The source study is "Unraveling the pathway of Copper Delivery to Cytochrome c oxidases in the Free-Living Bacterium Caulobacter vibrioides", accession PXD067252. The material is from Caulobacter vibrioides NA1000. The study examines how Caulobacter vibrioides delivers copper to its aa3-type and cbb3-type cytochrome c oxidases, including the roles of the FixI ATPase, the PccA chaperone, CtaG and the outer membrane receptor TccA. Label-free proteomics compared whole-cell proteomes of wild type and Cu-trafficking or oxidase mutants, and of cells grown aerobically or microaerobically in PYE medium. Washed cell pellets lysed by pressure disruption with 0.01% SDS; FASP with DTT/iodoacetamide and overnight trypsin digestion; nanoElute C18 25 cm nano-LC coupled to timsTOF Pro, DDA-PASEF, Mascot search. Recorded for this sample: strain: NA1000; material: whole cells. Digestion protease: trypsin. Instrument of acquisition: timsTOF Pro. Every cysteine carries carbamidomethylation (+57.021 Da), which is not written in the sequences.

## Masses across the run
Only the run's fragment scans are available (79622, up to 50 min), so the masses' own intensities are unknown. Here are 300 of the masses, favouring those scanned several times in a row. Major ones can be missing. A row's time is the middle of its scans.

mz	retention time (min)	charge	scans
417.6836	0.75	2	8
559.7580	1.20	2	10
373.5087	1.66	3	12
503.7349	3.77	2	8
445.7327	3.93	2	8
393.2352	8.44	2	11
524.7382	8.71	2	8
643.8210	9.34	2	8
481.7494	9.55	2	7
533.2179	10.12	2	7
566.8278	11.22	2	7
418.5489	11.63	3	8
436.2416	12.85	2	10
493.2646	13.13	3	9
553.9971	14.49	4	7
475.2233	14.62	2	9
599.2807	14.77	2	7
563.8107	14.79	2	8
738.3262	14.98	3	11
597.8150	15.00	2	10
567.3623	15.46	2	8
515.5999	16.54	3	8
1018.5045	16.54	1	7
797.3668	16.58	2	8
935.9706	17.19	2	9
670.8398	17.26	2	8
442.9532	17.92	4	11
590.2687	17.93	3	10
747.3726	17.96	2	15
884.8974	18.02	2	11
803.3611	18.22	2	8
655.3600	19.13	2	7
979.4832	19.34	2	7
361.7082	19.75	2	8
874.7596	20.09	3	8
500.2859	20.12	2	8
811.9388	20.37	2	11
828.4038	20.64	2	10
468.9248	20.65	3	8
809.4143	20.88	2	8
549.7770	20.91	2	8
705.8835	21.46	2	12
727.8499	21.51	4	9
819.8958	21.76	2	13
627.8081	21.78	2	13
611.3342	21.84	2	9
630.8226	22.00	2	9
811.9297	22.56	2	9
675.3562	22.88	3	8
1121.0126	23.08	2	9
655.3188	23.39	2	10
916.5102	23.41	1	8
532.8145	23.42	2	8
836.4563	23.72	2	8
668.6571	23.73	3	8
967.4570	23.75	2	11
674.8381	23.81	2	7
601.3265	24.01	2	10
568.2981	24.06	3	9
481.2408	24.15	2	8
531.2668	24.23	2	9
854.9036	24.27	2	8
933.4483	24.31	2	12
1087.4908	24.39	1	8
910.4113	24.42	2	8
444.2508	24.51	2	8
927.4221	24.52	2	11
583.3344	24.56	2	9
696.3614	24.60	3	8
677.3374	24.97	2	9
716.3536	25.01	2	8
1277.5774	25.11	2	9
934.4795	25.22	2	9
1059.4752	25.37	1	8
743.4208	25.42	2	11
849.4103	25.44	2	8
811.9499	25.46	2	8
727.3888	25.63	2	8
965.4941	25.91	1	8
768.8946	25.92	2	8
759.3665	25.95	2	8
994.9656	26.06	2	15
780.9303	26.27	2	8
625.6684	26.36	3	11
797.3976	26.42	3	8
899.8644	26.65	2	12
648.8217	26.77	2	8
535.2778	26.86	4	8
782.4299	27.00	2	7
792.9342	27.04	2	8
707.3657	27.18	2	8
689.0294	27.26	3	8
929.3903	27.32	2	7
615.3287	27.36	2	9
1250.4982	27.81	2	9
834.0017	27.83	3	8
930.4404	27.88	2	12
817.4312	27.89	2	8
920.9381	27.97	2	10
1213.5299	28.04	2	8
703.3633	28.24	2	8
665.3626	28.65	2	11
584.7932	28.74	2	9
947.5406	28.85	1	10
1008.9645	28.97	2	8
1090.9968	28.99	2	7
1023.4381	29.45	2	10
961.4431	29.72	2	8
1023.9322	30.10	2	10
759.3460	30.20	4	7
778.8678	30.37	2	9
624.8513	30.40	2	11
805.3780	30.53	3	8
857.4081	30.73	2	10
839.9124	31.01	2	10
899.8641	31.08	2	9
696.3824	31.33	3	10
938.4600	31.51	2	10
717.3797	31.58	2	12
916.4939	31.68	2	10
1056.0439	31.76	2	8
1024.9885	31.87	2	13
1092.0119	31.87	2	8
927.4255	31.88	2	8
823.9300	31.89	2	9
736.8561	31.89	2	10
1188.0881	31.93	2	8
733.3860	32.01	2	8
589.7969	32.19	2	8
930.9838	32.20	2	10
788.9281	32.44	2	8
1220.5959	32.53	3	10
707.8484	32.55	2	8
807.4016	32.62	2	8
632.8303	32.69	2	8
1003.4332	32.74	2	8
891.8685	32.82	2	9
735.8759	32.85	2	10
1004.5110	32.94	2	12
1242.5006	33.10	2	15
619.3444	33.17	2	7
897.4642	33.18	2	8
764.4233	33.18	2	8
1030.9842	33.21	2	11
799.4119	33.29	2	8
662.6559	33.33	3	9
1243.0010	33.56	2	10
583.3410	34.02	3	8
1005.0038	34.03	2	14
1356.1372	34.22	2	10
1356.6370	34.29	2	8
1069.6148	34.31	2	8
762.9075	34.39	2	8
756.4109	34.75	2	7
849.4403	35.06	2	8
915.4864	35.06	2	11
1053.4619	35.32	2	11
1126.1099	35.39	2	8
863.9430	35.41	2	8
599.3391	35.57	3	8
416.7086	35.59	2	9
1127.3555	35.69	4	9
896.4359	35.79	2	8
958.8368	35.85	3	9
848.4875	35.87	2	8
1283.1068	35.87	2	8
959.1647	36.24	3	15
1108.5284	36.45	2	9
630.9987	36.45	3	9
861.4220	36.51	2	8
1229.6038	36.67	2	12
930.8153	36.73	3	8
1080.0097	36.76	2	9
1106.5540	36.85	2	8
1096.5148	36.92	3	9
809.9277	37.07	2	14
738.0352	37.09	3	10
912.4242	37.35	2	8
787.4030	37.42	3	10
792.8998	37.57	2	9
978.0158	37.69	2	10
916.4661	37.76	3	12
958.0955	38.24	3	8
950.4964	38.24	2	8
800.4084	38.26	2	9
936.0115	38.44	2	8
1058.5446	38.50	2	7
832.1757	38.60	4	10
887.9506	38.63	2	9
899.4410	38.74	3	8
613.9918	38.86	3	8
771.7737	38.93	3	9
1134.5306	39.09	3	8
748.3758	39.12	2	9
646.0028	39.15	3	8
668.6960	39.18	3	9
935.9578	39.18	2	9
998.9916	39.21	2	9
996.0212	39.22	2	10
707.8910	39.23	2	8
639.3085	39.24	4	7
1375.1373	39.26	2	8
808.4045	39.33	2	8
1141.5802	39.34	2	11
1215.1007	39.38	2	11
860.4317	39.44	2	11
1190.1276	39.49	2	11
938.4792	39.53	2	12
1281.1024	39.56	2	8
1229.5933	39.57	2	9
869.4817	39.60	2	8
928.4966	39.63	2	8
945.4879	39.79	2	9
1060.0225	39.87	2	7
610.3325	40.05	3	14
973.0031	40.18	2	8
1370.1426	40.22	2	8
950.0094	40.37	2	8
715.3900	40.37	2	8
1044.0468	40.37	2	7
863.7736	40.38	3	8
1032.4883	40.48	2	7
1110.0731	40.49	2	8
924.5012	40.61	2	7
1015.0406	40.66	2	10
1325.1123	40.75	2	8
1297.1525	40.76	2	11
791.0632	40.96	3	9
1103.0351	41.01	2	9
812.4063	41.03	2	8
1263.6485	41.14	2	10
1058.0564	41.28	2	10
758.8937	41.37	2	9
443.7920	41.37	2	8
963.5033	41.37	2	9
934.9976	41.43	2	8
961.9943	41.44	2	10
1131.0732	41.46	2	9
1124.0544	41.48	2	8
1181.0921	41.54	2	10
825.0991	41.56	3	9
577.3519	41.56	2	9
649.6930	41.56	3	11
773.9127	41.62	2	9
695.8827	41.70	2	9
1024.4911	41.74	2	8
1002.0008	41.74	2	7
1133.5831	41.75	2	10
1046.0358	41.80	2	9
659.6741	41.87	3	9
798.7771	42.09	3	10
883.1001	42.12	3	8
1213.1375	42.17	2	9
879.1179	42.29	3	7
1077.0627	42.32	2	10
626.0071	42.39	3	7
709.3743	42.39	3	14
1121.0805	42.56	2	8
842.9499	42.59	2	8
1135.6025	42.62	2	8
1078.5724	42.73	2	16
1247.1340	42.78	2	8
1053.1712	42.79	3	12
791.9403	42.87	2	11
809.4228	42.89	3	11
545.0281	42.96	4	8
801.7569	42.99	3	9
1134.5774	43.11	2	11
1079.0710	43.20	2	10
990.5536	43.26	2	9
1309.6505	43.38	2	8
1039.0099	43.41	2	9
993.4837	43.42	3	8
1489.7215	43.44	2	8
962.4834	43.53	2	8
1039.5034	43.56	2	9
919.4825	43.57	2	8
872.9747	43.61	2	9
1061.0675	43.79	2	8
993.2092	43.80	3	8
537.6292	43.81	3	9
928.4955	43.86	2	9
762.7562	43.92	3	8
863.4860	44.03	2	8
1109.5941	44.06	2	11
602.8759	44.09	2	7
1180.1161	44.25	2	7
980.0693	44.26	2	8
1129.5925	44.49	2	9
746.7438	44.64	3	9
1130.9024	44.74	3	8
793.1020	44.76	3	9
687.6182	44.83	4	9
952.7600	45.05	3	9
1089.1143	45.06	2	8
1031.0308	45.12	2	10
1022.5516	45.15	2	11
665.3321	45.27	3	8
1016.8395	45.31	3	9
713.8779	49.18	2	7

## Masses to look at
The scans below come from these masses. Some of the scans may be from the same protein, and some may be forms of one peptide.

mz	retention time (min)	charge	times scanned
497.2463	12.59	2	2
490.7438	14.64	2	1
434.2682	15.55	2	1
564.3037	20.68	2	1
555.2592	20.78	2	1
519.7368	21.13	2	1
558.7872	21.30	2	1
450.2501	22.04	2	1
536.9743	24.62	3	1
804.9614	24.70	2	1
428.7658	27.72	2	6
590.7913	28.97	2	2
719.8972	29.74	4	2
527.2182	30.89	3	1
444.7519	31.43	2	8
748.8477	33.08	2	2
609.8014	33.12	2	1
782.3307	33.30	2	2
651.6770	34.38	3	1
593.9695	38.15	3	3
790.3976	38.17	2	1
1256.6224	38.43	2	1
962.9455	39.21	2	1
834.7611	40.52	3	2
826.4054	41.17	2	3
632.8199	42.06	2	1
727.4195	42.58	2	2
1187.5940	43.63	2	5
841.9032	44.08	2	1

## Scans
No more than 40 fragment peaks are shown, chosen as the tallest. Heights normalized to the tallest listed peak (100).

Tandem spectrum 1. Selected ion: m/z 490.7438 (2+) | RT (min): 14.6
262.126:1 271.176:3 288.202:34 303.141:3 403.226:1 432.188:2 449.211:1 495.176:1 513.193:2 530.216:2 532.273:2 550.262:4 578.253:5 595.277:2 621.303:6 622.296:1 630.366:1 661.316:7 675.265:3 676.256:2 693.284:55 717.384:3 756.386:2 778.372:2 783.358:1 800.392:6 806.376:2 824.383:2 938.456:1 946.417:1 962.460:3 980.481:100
Marked peaks: y2 288.20, y3 403.23, y4 532.27, y5 661.32, b3 449.21, b4 578.25, b5 693.28, b6 806.38, y2-NH3 271.18, y6-NH3 800.39, b2-NH3 303.14, b3-NH3 432.19, b5-H2O 675.27, b5-NH3 676.26, a4 550.26, a6 778.37, precursor 980.48, int REED 530.22
Ranked matches: {"YREEDLR": "very strong"}

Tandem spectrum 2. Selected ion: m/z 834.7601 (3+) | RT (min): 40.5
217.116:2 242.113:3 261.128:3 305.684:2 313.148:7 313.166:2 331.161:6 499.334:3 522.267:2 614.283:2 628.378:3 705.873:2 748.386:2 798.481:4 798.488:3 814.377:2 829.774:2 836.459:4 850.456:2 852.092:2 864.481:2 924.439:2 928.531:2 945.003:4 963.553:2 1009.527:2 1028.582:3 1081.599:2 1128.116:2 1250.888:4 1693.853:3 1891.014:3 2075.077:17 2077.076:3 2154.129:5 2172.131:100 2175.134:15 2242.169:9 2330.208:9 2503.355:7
Marked peaks: y4 499.33, y5 628.38, y7 798.48, y17(2+) 945.00, y18(2+) 1009.53, y19 2075.08, y20 2172.13, y21(3+) 748.39, y22 2330.21, b4 331.16, b7 614.28, y5-H2O(2+) 305.68, y20-H2O 2154.13, b3-H2O 242.11, b4-H2O 313.15
Ranked matches: {"TASAPGEYSAADIEVLEGLEPVRK": "strong"}

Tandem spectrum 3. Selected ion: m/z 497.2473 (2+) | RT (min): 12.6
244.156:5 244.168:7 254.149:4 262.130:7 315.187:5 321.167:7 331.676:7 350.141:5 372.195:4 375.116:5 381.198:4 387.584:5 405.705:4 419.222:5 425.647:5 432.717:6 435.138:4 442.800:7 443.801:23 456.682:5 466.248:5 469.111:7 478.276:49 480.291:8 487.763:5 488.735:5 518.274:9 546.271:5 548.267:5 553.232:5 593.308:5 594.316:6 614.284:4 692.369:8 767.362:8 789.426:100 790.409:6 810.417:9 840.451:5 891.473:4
Marked peaks: y2 244.17, y4 478.28, y5 593.31, y6 692.37, y7 789.43, precursor-NH3(2+) 488.74, int PVDPH 546.27
Ranked matches: {"GM[+15.9949]PVDPHPK": "very strong"}

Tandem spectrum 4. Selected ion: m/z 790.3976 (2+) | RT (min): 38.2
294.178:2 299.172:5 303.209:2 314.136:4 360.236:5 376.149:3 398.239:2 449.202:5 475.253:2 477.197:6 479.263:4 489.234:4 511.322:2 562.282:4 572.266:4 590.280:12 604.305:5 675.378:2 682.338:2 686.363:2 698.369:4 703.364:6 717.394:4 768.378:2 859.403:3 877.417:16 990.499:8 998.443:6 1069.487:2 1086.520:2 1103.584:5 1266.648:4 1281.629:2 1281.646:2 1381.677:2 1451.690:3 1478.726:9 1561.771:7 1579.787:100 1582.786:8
Marked peaks: y2 303.21, y3 360.24, y5 604.31, y6 717.39, y7 877.42, y8 990.50, y9 1103.58, y10 1266.65, y11 1381.68, y12 1478.73, b3 314.14, b4 477.20, b5 590.28, b6 703.36, y7-H2O 859.40, y11-H2O(2+) 682.34, b5-H2O 572.27, a4 449.20, a5 562.28, int PDY 376.15, int PDYL 489.23
Ranked matches: {"TPDYLICLEDGRK": "very strong"}

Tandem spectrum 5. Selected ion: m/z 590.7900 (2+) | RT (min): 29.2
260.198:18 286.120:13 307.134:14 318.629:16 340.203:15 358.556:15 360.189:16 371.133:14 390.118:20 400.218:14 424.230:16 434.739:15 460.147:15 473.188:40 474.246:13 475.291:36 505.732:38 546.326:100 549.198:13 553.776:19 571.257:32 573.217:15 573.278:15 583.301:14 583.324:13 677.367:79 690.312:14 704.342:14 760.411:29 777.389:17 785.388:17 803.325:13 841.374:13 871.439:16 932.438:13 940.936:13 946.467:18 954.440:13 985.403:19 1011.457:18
Marked peaks: y2 260.20, y4 475.29, y5 546.33, y6 677.37, y9(2+) 505.73, y9-CH4SO 946.47, b6-CH4SO 571.26, int ASQL 400.22
Ranked matches: {"GLGEM[+15.9949]MASQLK": "very strong"}

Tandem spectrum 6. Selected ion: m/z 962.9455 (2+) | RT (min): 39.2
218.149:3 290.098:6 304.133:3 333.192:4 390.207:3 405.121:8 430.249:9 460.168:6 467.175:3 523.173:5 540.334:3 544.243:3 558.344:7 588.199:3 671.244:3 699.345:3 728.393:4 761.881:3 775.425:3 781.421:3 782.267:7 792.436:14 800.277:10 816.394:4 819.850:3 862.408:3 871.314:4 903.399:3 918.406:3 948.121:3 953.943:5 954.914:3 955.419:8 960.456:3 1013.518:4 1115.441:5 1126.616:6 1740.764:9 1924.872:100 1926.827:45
Marked peaks: y2 333.19, y3 430.25, y4 558.34, y6 792.44, b3 290.10, b4 405.12, b7 800.28, y6-NH3 775.43, b7-H2O 782.27, b10-H2O 1115.44, precursor-H2O(2+) 953.94, precursor 1924.87
Ranked matches: {"SDSDMYTLGYSFKPWK": "strong"}

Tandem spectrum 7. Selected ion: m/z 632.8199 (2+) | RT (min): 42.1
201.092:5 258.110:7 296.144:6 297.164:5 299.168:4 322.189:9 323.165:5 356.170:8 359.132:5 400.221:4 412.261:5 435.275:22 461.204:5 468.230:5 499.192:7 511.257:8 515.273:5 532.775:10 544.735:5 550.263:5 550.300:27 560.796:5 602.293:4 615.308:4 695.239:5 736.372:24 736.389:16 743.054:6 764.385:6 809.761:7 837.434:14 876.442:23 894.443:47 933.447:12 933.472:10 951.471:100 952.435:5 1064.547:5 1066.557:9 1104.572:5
Marked peaks: y2 322.19, y3 435.28, y4 550.30, y5 736.37, y6 837.43, y7 894.44, y8 951.47, y9 1064.55, y9(2+) 532.78, y7-H2O 876.44, y8-H2O 933.45, b6-H2O 511.26
Ranked matches: {"EAIGGTWDLFR": "very strong"}

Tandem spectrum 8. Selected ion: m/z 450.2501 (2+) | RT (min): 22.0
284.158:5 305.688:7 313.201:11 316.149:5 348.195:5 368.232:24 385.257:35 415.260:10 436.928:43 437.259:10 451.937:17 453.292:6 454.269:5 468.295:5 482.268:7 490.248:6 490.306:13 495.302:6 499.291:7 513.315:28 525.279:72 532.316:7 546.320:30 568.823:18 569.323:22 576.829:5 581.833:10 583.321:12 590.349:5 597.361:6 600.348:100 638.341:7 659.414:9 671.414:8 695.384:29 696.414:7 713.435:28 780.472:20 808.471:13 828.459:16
Marked peaks: y3 385.26, y4 513.32, y5 600.35, y6 713.44, y7 828.46, y3-NH3 368.23, y4-H2O 495.30, y5-NH3 583.32, int DLS 316.15
Ranked matches: {"ADLSQPIR": "very strong"}

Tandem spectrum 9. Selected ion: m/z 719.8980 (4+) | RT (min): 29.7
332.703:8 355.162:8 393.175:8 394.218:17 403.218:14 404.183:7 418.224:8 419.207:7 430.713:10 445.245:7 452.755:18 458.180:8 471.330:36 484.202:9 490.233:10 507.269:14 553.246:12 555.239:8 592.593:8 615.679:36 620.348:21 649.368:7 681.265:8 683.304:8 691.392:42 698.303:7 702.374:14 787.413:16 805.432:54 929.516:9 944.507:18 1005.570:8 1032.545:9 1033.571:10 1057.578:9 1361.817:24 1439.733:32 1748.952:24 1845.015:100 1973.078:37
Marked peaks: y4 471.33, y13 1361.82, y18 1845.02, y18(3+) 615.68, y20 1973.08, b5 507.27, b6 620.35, b7 691.39, b8 805.43, b8(2+) 403.22, b9(2+) 452.76, b4-H2O 418.22, b4-NH3 419.21, b8-H2O 787.41, b8-H2O(2+) 394.22, b10-NH3 944.51, int APDA 355.16, int PDAEA 484.20, int PDAEAA 555.24
Ranked matches: {"QVHAALANVGAPDAEAAPTPKEPAVPVKK": "strong"}

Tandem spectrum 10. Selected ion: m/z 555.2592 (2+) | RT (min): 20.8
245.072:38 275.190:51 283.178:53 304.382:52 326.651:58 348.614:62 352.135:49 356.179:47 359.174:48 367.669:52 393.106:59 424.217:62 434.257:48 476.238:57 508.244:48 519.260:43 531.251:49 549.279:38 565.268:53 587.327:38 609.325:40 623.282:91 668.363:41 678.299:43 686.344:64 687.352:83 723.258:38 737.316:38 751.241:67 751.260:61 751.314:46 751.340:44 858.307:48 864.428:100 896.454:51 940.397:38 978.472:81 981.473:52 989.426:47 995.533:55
Marked peaks: y4 476.24, y5 623.28, y6 751.34, y7 864.43, y8 978.47, b3 359.17
Ranked matches: {"MNIQM[+15.9949]SDVR": "very strong"}

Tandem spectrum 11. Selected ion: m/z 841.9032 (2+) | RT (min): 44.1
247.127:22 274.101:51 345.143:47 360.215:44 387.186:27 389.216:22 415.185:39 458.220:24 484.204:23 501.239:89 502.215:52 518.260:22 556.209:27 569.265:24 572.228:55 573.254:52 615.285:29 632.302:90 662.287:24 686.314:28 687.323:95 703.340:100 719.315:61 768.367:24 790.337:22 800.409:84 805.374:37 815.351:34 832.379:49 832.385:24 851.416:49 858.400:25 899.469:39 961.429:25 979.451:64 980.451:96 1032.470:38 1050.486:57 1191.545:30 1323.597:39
Marked peaks: y2 247.13, y3 360.22, y8 851.42, y9 980.45, b3 389.22, b4 518.26, b5 632.30, b6 703.34, b7 832.39, b8 979.45, b9 1050.49, b12 1323.60, b4-NH3 501.24, b5-NH3 615.29, b6-NH3 686.31, b7-NH3 815.35, b8-H2O 961.43, b9-H2O 1032.47, b11-NH3 1191.55, int SAD 274.10, int ASAD 345.14, int SADL 387.19, int ADLD 415.19
Ranked matches: {"FIQENAEFASADLDL": "very strong"}

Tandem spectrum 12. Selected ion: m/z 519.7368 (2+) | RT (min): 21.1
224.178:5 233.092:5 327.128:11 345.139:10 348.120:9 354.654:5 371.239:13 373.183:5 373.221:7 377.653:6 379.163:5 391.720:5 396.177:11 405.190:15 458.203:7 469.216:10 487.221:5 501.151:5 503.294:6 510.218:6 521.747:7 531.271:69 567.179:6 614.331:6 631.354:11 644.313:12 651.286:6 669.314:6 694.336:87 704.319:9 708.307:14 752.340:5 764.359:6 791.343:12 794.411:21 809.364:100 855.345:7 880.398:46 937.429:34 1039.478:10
Marked peaks: y3 371.24, y4 531.27, y5 694.34, y6 809.36, y6(2+) 405.19, y7 880.40, y8 937.43, y8(2+) 469.22, b4 345.14, y6-H2O 791.34, y6-H2O(2+) 396.18, b4-H2O 327.13
Ranked matches: {"TGADYCVPR": "very strong"}

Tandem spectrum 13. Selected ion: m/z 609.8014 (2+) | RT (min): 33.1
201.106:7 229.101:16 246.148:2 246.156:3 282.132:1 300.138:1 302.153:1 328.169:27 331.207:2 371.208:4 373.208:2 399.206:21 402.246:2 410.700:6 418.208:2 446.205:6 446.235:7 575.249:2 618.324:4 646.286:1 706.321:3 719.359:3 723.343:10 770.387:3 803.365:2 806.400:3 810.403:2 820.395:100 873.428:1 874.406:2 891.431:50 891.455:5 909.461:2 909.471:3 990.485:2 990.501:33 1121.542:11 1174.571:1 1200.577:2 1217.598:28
Marked peaks: y2 246.16, y4 446.24, y6 723.34, y7 820.40, y7(2+) 410.70, y8 891.43, y9 990.50, y10 1121.54, b2 229.10, b3 328.17, b4 399.21, y6-NH3 706.32, y7-NH3 803.37, y8-H2O 873.43, y8-NH3 874.41, a2 201.11, a4 371.21, int MVA 302.15, int APNY 446.21, int PNYAE 575.25, int PNYAEA 646.29
Ranked matches: {"PMVAPNYAEAR": "very strong"}

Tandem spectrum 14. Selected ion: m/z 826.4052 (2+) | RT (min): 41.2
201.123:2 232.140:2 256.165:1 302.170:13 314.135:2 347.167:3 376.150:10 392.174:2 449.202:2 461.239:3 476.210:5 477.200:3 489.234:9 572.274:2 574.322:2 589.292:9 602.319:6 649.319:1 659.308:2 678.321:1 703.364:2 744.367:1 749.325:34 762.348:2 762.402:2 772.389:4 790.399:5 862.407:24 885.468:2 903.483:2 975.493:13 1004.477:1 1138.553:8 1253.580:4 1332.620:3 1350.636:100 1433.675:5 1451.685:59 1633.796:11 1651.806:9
Marked peaks: y2 232.14, y3 347.17, y4 476.21, y5 589.29, y6 749.33, y7 862.41, y8 975.49, y9 1138.55, y10 1253.58, y11 1350.64, y12 1451.69, b2 201.12, b3 302.17, b7 790.40, b8 903.48, y11-H2O 1332.62, y12-H2O 1433.68, b6-H2O 659.31, b7-H2O 772.39, b8-H2O 885.47, a7 762.40, precursor 1651.81, int TPD 314.14, int PDY 376.15, int TPDY 477.20, int PDYL 489.23, int PDYLI 602.32, int PDYLIC 762.35
Ranked matches: {"SITPDYLICLEDGR": "very strong"}

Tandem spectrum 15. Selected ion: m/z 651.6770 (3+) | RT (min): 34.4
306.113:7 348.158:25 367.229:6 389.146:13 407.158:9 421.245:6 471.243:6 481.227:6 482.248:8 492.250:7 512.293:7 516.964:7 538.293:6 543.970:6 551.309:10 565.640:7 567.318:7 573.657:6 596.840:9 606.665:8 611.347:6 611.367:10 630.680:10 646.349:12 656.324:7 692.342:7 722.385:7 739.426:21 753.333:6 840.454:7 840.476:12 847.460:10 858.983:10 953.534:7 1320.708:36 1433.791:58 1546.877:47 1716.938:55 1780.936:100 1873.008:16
Marked peaks: y4 512.29, y5 611.37, y6 739.43, y7 840.48, y11 1320.71, y12 1433.79, y13 1546.88, y14(2+) 847.46, y15 1780.94, b4 407.16, y6-NH3 722.39, y15-CH4SO 1716.94, b4-H2O 389.15, int ASM[+15.9949] 306.11, int SM[+15.9949]I 348.16
Ranked matches: {"TASM[+15.9949]ILETHLTQVSHLR": "very strong"}

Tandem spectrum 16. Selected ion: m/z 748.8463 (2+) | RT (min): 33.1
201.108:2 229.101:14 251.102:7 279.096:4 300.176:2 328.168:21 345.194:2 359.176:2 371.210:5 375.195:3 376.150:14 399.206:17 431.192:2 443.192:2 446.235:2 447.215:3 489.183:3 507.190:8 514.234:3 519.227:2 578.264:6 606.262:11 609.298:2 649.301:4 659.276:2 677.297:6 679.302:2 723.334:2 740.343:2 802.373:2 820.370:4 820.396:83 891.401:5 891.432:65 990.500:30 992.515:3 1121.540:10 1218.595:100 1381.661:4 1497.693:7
Against scan 13, this peptide measures about 278.09 Da heavier. The peaks in common include scan 13's y4, y6, y7, y8, y9 and y10. Moved by the same mass: that scan's b2 to 507.19 (b4 here), b3 to 606.26 (b5 here), b4 to 677.30 (b6 here).
Marked peaks: y3 375.20, y4 446.24, y5 609.30, y6 723.33, y7 820.40, y8 891.43, y9 990.50, y10 1121.54, y11 1218.60, y12 1381.66, b2 279.10, b3 376.15, b4 507.19, b5 606.26, b6 677.30, y7-H2O 802.37, b4-H2O 489.18, a2 251.10, a5 578.26, a6 649.30, int PM-CO 201.11, int PM 229.10, int PMV 328.17, int PMVA 399.21
Ranked matches: {"DYPMVAPNYAEAR": "very strong"}

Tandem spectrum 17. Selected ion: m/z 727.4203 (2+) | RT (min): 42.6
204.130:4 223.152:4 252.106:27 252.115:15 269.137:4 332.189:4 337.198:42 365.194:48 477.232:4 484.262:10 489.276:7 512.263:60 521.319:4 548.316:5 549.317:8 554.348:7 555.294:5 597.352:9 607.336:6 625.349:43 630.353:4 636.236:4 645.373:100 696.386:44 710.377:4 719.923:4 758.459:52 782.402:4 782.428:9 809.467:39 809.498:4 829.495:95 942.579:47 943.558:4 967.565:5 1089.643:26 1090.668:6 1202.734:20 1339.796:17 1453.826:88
Marked peaks: y4 548.32, y5 645.37, y6 758.46, y7 829.50, y8 942.58, y9 1089.64, y10 1202.73, y11 1339.80, b3 252.11, b4 365.19, b5 512.26, b6 625.35, b7 696.39, b8 809.47, b6-H2O 607.34, a4 337.20, a6 597.35, precursor 1453.83
Ranked matches: {"GGHLFLALPPLYR": "very strong"}

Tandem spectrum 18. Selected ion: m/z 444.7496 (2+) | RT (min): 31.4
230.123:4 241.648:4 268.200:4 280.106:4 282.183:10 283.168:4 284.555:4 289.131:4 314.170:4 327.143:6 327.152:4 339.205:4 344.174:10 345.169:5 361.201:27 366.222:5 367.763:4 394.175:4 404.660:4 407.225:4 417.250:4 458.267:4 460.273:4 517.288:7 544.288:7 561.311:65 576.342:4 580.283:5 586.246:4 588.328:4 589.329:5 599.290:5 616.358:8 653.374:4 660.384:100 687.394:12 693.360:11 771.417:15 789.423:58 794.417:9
Marked peaks: y2 361.20, y3 460.27, y4 561.31, y5 660.38, y6 789.42, y2-NH3 344.17, y4-NH3 544.29, y6-H2O 771.42
Ranked matches: {"VEVTVWR": "very strong"}

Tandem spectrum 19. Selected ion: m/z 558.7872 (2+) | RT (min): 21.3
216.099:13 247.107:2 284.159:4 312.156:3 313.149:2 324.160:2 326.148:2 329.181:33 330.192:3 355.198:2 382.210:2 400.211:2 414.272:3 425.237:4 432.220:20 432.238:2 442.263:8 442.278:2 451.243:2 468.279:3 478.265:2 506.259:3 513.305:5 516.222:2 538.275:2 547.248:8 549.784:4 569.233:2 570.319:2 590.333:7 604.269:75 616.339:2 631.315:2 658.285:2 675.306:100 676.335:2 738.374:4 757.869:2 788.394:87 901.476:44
Marked peaks: y4 432.22, y5 547.25, y6 604.27, y7 675.31, y8 788.39, y9 901.48, y9(2+) 451.24, b2 216.10, b3 329.18, b4 442.26, b5 513.31, b6 570.32, y7-NH3 658.29, y10-H2O(2+) 506.26, b3-NH3 312.16, b4-NH3 425.24, b8-H2O 738.37, a4 414.27, precursor-H2O(2+) 549.78
Ranked matches: {"SQILAGDAEGR": "very strong"}

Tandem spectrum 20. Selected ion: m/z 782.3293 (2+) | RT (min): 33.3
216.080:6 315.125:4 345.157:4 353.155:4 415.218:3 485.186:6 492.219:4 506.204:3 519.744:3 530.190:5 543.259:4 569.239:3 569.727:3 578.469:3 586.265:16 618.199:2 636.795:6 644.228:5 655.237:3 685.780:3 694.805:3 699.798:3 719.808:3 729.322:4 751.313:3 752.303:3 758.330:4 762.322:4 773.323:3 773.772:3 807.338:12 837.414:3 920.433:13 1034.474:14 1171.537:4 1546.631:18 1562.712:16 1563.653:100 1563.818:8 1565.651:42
Marked peaks: y4 492.22, y6 807.34, y7 920.43, y8 1034.47, y9 1171.54, y9(2+) 586.27, y10(2+) 636.80, b4 530.19, b5 644.23, precursor-H2O(2+) 773.32, precursor 1563.65, int THN 353.16, int NLWE 543.26
Ranked matches: {"CMTHNLWEEMGR": "very strong"}

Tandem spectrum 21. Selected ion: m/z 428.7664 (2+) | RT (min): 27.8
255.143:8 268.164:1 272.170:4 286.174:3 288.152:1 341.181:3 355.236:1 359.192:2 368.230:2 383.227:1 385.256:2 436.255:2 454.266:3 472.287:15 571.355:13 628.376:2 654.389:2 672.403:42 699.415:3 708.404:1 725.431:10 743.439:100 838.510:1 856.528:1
Marked peaks: no ion series assigned
Ranked matches: unidentified

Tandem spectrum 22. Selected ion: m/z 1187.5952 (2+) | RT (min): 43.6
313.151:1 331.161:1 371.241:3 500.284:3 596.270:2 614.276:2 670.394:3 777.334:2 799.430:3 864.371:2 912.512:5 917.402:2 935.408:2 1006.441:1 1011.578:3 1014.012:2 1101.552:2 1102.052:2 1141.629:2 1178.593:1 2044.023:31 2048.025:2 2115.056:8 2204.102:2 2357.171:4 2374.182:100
Compared with scan 2, this peptide measures about 128.08 Da lighter. Shared peaks include that scan's b4 and b7. Shifted by that mass: scan 2's y4 to 371.24 (y3 here), y5 to 500.28 (y4 here), y7 to 670.39 (y6 here), y20 to 2044.02 (y19 here).
Marked peaks: y3 371.24, y4 500.28, y6 670.39, y7 799.43, y8 912.51, y9 1011.58, y19 2044.02, y20 2115.06, y21(2+) 1101.55, b4 331.16, b7 614.28, b8 777.33, b9 864.37, b10 935.41, b11 1006.44, y19-NH3(2+) 1014.01, b4-H2O 313.15, b7-H2O 596.27, b10-H2O 917.40, precursor-H2O(2+) 1178.59, precursor 2374.18, y21(2+) iso1 1102.05
Ranked matches: {"TASAPGEYSAADIEVLEGLEPVR": "very strong"}

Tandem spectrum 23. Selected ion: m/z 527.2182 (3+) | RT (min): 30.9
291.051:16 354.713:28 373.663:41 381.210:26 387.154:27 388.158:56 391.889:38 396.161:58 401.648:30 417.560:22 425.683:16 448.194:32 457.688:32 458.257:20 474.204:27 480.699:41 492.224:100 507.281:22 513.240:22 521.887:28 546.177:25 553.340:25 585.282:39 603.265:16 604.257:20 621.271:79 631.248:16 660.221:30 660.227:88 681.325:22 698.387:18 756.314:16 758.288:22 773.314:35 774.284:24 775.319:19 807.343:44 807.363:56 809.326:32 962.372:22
Against scan 20, this peptide measures about 15.99 Da heavier. Shared peaks include that scan's y4 and y6. Moved by the same mass: scan 20's b4 to 546.18, b5 to 660.22.
Marked peaks: y4 492.22, y5 621.27, y6 807.34, b4 546.18, b5 660.22, b6 773.31, b6(2+) 387.15, y4-H2O 474.20, y5-H2O 603.27
Ranked matches: {"CM[+15.9949]THNLWEEMGR": "strong"}

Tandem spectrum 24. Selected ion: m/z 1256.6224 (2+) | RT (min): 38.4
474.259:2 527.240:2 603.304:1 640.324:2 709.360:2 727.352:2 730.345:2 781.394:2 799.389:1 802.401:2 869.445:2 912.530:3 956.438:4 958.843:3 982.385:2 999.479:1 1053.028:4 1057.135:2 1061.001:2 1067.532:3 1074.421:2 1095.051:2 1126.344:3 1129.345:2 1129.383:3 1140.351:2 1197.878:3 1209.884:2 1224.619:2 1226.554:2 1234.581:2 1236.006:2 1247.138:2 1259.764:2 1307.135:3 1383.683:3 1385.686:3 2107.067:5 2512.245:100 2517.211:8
Marked peaks: y4 474.26, y5 603.30, y8 912.53, b5 527.24, b6 640.32, b7 727.35, b9 869.45, b7-H2O 709.36
Ranked matches: {"TPEQALSAAAQAM[+15.9949]GQEPVIEADLR": "strong"}

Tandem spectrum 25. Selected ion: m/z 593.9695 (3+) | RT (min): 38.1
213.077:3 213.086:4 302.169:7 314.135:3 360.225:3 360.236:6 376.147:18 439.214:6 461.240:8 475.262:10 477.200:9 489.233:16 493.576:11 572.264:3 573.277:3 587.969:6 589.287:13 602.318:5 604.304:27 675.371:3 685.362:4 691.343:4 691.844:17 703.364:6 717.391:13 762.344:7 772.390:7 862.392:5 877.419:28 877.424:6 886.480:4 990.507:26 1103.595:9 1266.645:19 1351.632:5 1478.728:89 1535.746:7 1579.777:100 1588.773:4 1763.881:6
Relative to scan 14, the neutral mass is about 128.09 Da heavier. Shared peaks include scan 14's b3. Moved by the same mass: that scan's y2 to 360.24 (y3 here), y3 to 475.26 (y4 here), y4 to 604.30 (y5 here), y5 to 717.39 (y6 here), y6 to 877.42 (y7 here).
Marked peaks: y3 360.24, y4 475.26, y5 604.30, y6 717.39, y7 877.42, y7(2+) 439.21, y8 990.51, y9 1103.60, y10 1266.65, y11(2+) 691.34, y12 1478.73, y13 1579.78, b3 302.17, b7-H2O 772.39, precursor-H2O(3+) 587.97, int PD 213.09, int TPD 314.14, int TPDY 477.20, int PDYL 489.23, int PDYLI 602.32, int PDYLIC 762.34
Ranked matches: {"SITPDYLICLEDGRK": "very strong"}

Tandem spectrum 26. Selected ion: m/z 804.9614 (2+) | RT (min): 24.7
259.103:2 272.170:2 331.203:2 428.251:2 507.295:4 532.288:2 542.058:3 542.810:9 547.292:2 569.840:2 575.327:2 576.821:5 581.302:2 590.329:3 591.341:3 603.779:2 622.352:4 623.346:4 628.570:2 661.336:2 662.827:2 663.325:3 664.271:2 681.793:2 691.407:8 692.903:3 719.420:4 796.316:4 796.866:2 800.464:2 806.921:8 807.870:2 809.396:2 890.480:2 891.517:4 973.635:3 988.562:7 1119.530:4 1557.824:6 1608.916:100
Marked peaks: y3 331.20, y4 428.25, y6 622.35, y7 719.42, b10(2+) 542.81, b11(2+) 591.34, y5-H2O 507.30, precursor 1608.92
Ranked matches: {"VEPTPRPIPPPPPSK": "strong"}

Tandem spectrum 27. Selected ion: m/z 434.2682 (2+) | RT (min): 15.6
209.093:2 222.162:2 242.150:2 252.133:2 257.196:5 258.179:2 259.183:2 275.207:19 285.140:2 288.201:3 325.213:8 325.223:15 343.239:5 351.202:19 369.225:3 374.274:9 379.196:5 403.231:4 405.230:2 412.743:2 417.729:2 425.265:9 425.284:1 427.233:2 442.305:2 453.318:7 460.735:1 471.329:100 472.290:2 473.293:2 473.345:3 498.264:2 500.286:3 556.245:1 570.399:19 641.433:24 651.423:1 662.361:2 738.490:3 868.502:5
Marked peaks: y2 275.21, y3 374.27, y4 471.33, y5 570.40, y6 641.43, y7 738.49, y2-H2O 257.20, y2-NH3 258.18, y4-H2O 453.32, b2-H2O 209.09, b4-H2O 379.20, precursor-H2O(2+) 425.27, int PVK 325.22
Ranked matches: {"EPAVPVKK": "very strong"}

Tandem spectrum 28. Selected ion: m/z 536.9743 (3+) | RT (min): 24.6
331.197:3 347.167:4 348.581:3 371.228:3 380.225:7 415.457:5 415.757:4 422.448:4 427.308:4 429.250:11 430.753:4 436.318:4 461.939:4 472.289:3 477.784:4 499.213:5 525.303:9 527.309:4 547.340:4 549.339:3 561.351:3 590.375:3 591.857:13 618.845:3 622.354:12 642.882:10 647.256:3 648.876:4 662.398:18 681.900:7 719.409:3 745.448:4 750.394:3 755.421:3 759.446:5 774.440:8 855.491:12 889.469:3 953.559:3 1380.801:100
The same neutral mass as scan 26, at another charge and at about the same time. Shared peaks include scan 26's y3, y6 and y7.
Marked peaks: y3 331.20, y5 525.30, y6 622.35, y7 719.41, y11(2+) 591.86, y13 1380.80, y14(2+) 755.42, y13-H2O(2+) 681.90, int PRPIP 561.35, int PTPRPI 662.40
Ranked matches: {"VEPTPRPIPPPPPSK": "very strong"}

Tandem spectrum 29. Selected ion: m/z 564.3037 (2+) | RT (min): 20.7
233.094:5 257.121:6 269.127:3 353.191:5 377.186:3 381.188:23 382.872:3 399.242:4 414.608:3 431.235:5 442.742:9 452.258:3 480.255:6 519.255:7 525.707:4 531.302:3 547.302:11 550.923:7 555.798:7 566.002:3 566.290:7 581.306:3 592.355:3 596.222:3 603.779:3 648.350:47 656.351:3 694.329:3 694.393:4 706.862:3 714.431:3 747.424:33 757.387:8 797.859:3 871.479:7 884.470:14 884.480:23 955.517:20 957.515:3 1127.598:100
Marked peaks: y4 547.30, y5 648.35, y6 747.42, y7 884.48, y7(2+) 442.74, y8 955.52, b4 381.19, b5 480.26, b6 581.31, b7-H2O 694.33, a4 353.19, precursor 1127.60, int TM 233.09
Ranked matches: {"TAAHVTMLQR": "very strong"}

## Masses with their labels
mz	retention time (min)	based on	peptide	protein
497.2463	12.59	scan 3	GM[+15.9949]PVDPHPK	parE
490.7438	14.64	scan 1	YREEDLR	parE
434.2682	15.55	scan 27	EPAVPVKK	mucR2
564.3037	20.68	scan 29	TAAHVTMLQR	Cyclohexanone monooxygenase (A0A0H3CB53)
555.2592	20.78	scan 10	MNIQM[+15.9949]SDVR	DUF2125 domain-containing protein (A0A0H3CBR5)
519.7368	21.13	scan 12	TGADYCVPR	Cyclohexanone monooxygenase (A0A0H3CB53)
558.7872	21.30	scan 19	SQILAGDAEGR	DUF2125 domain-containing protein (A0A0H3CBR5)
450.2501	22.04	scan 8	ADLSQPIR	DUF2125 domain-containing protein (A0A0H3CBR5)
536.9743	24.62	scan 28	VEPTPRPIPPPPPSK	parE
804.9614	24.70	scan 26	VEPTPRPIPPPPPSK	parE
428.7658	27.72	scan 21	not assigned	-
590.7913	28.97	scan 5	GLGEM[+15.9949]MASQLK	parE
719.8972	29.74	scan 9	QVHAALANVGAPDAEAAPTPKEPAVPVKK	mucR2
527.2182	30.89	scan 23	CM[+15.9949]THNLWEEMGR	Rrf2 family protein (A0A0H3C7T4)
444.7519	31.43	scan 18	VEVTVWR	parE
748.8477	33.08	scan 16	DYPMVAPNYAEAR	mucR2
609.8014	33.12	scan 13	PMVAPNYAEAR	mucR2
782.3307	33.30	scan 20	CMTHNLWEEMGR	Rrf2 family protein (A0A0H3C7T4)
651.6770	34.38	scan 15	TASM[+15.9949]ILETHLTQVSHLR	DUF2125 domain-containing protein (A0A0H3CBR5)
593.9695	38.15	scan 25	SITPDYLICLEDGRK	mucR2
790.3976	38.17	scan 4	TPDYLICLEDGRK	mucR2
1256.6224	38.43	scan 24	TPEQALSAAAQAM[+15.9949]GQEPVIEADLR	DUF2125 domain-containing protein (A0A0H3CBR5)
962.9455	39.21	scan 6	SDSDMYTLGYSFKPWK	Cyclohexanone monooxygenase (A0A0H3CB53)
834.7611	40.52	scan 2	TASAPGEYSAADIEVLEGLEPVRK	parE
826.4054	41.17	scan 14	SITPDYLICLEDGR	mucR2
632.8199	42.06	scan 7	EAIGGTWDLFR	Cyclohexanone monooxygenase (A0A0H3CB53)
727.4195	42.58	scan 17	GGHLFLALPPLYR	parE
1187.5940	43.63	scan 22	TASAPGEYSAADIEVLEGLEPVR	parE
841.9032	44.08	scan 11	FIQENAEFASADLDL	parE

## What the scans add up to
- Scans 1, 2, 3, 5, 11, 17, 18, 22, 26 and 28: 9 peptides of DNA topoisomerase 4 subunit B (parE, O54479). These scans cover residues 33-71, 126-134, 180-186, 541-547, 582-594, 630-640 and 681-695 of its 695 residues.
- Scans 4, 9, 13, 14, 16, 25 and 27: 7 peptides of ROS/MUCR transcriptional regulator MucR2 (mucR2, A0A0H3C684). These scans cover residues 35-78 and 106-118 of its 139 residues.
- Scans 6, 7, 12 and 29: 4 peptides of Cyclohexanone monooxygenase (CCNA_02652, A0A0H3CB53). These scans cover residues 40-50, 56-71, 198-207 and 412-420 of its 498 residues.
- Scans 8, 10, 15, 19 and 24: 5 peptides of DUF2125 domain-containing protein (CCNA_02304, A0A0H3CBR5). These scans cover residues 78-86, 215-231, 254-264 and 290-321 of its 341 residues.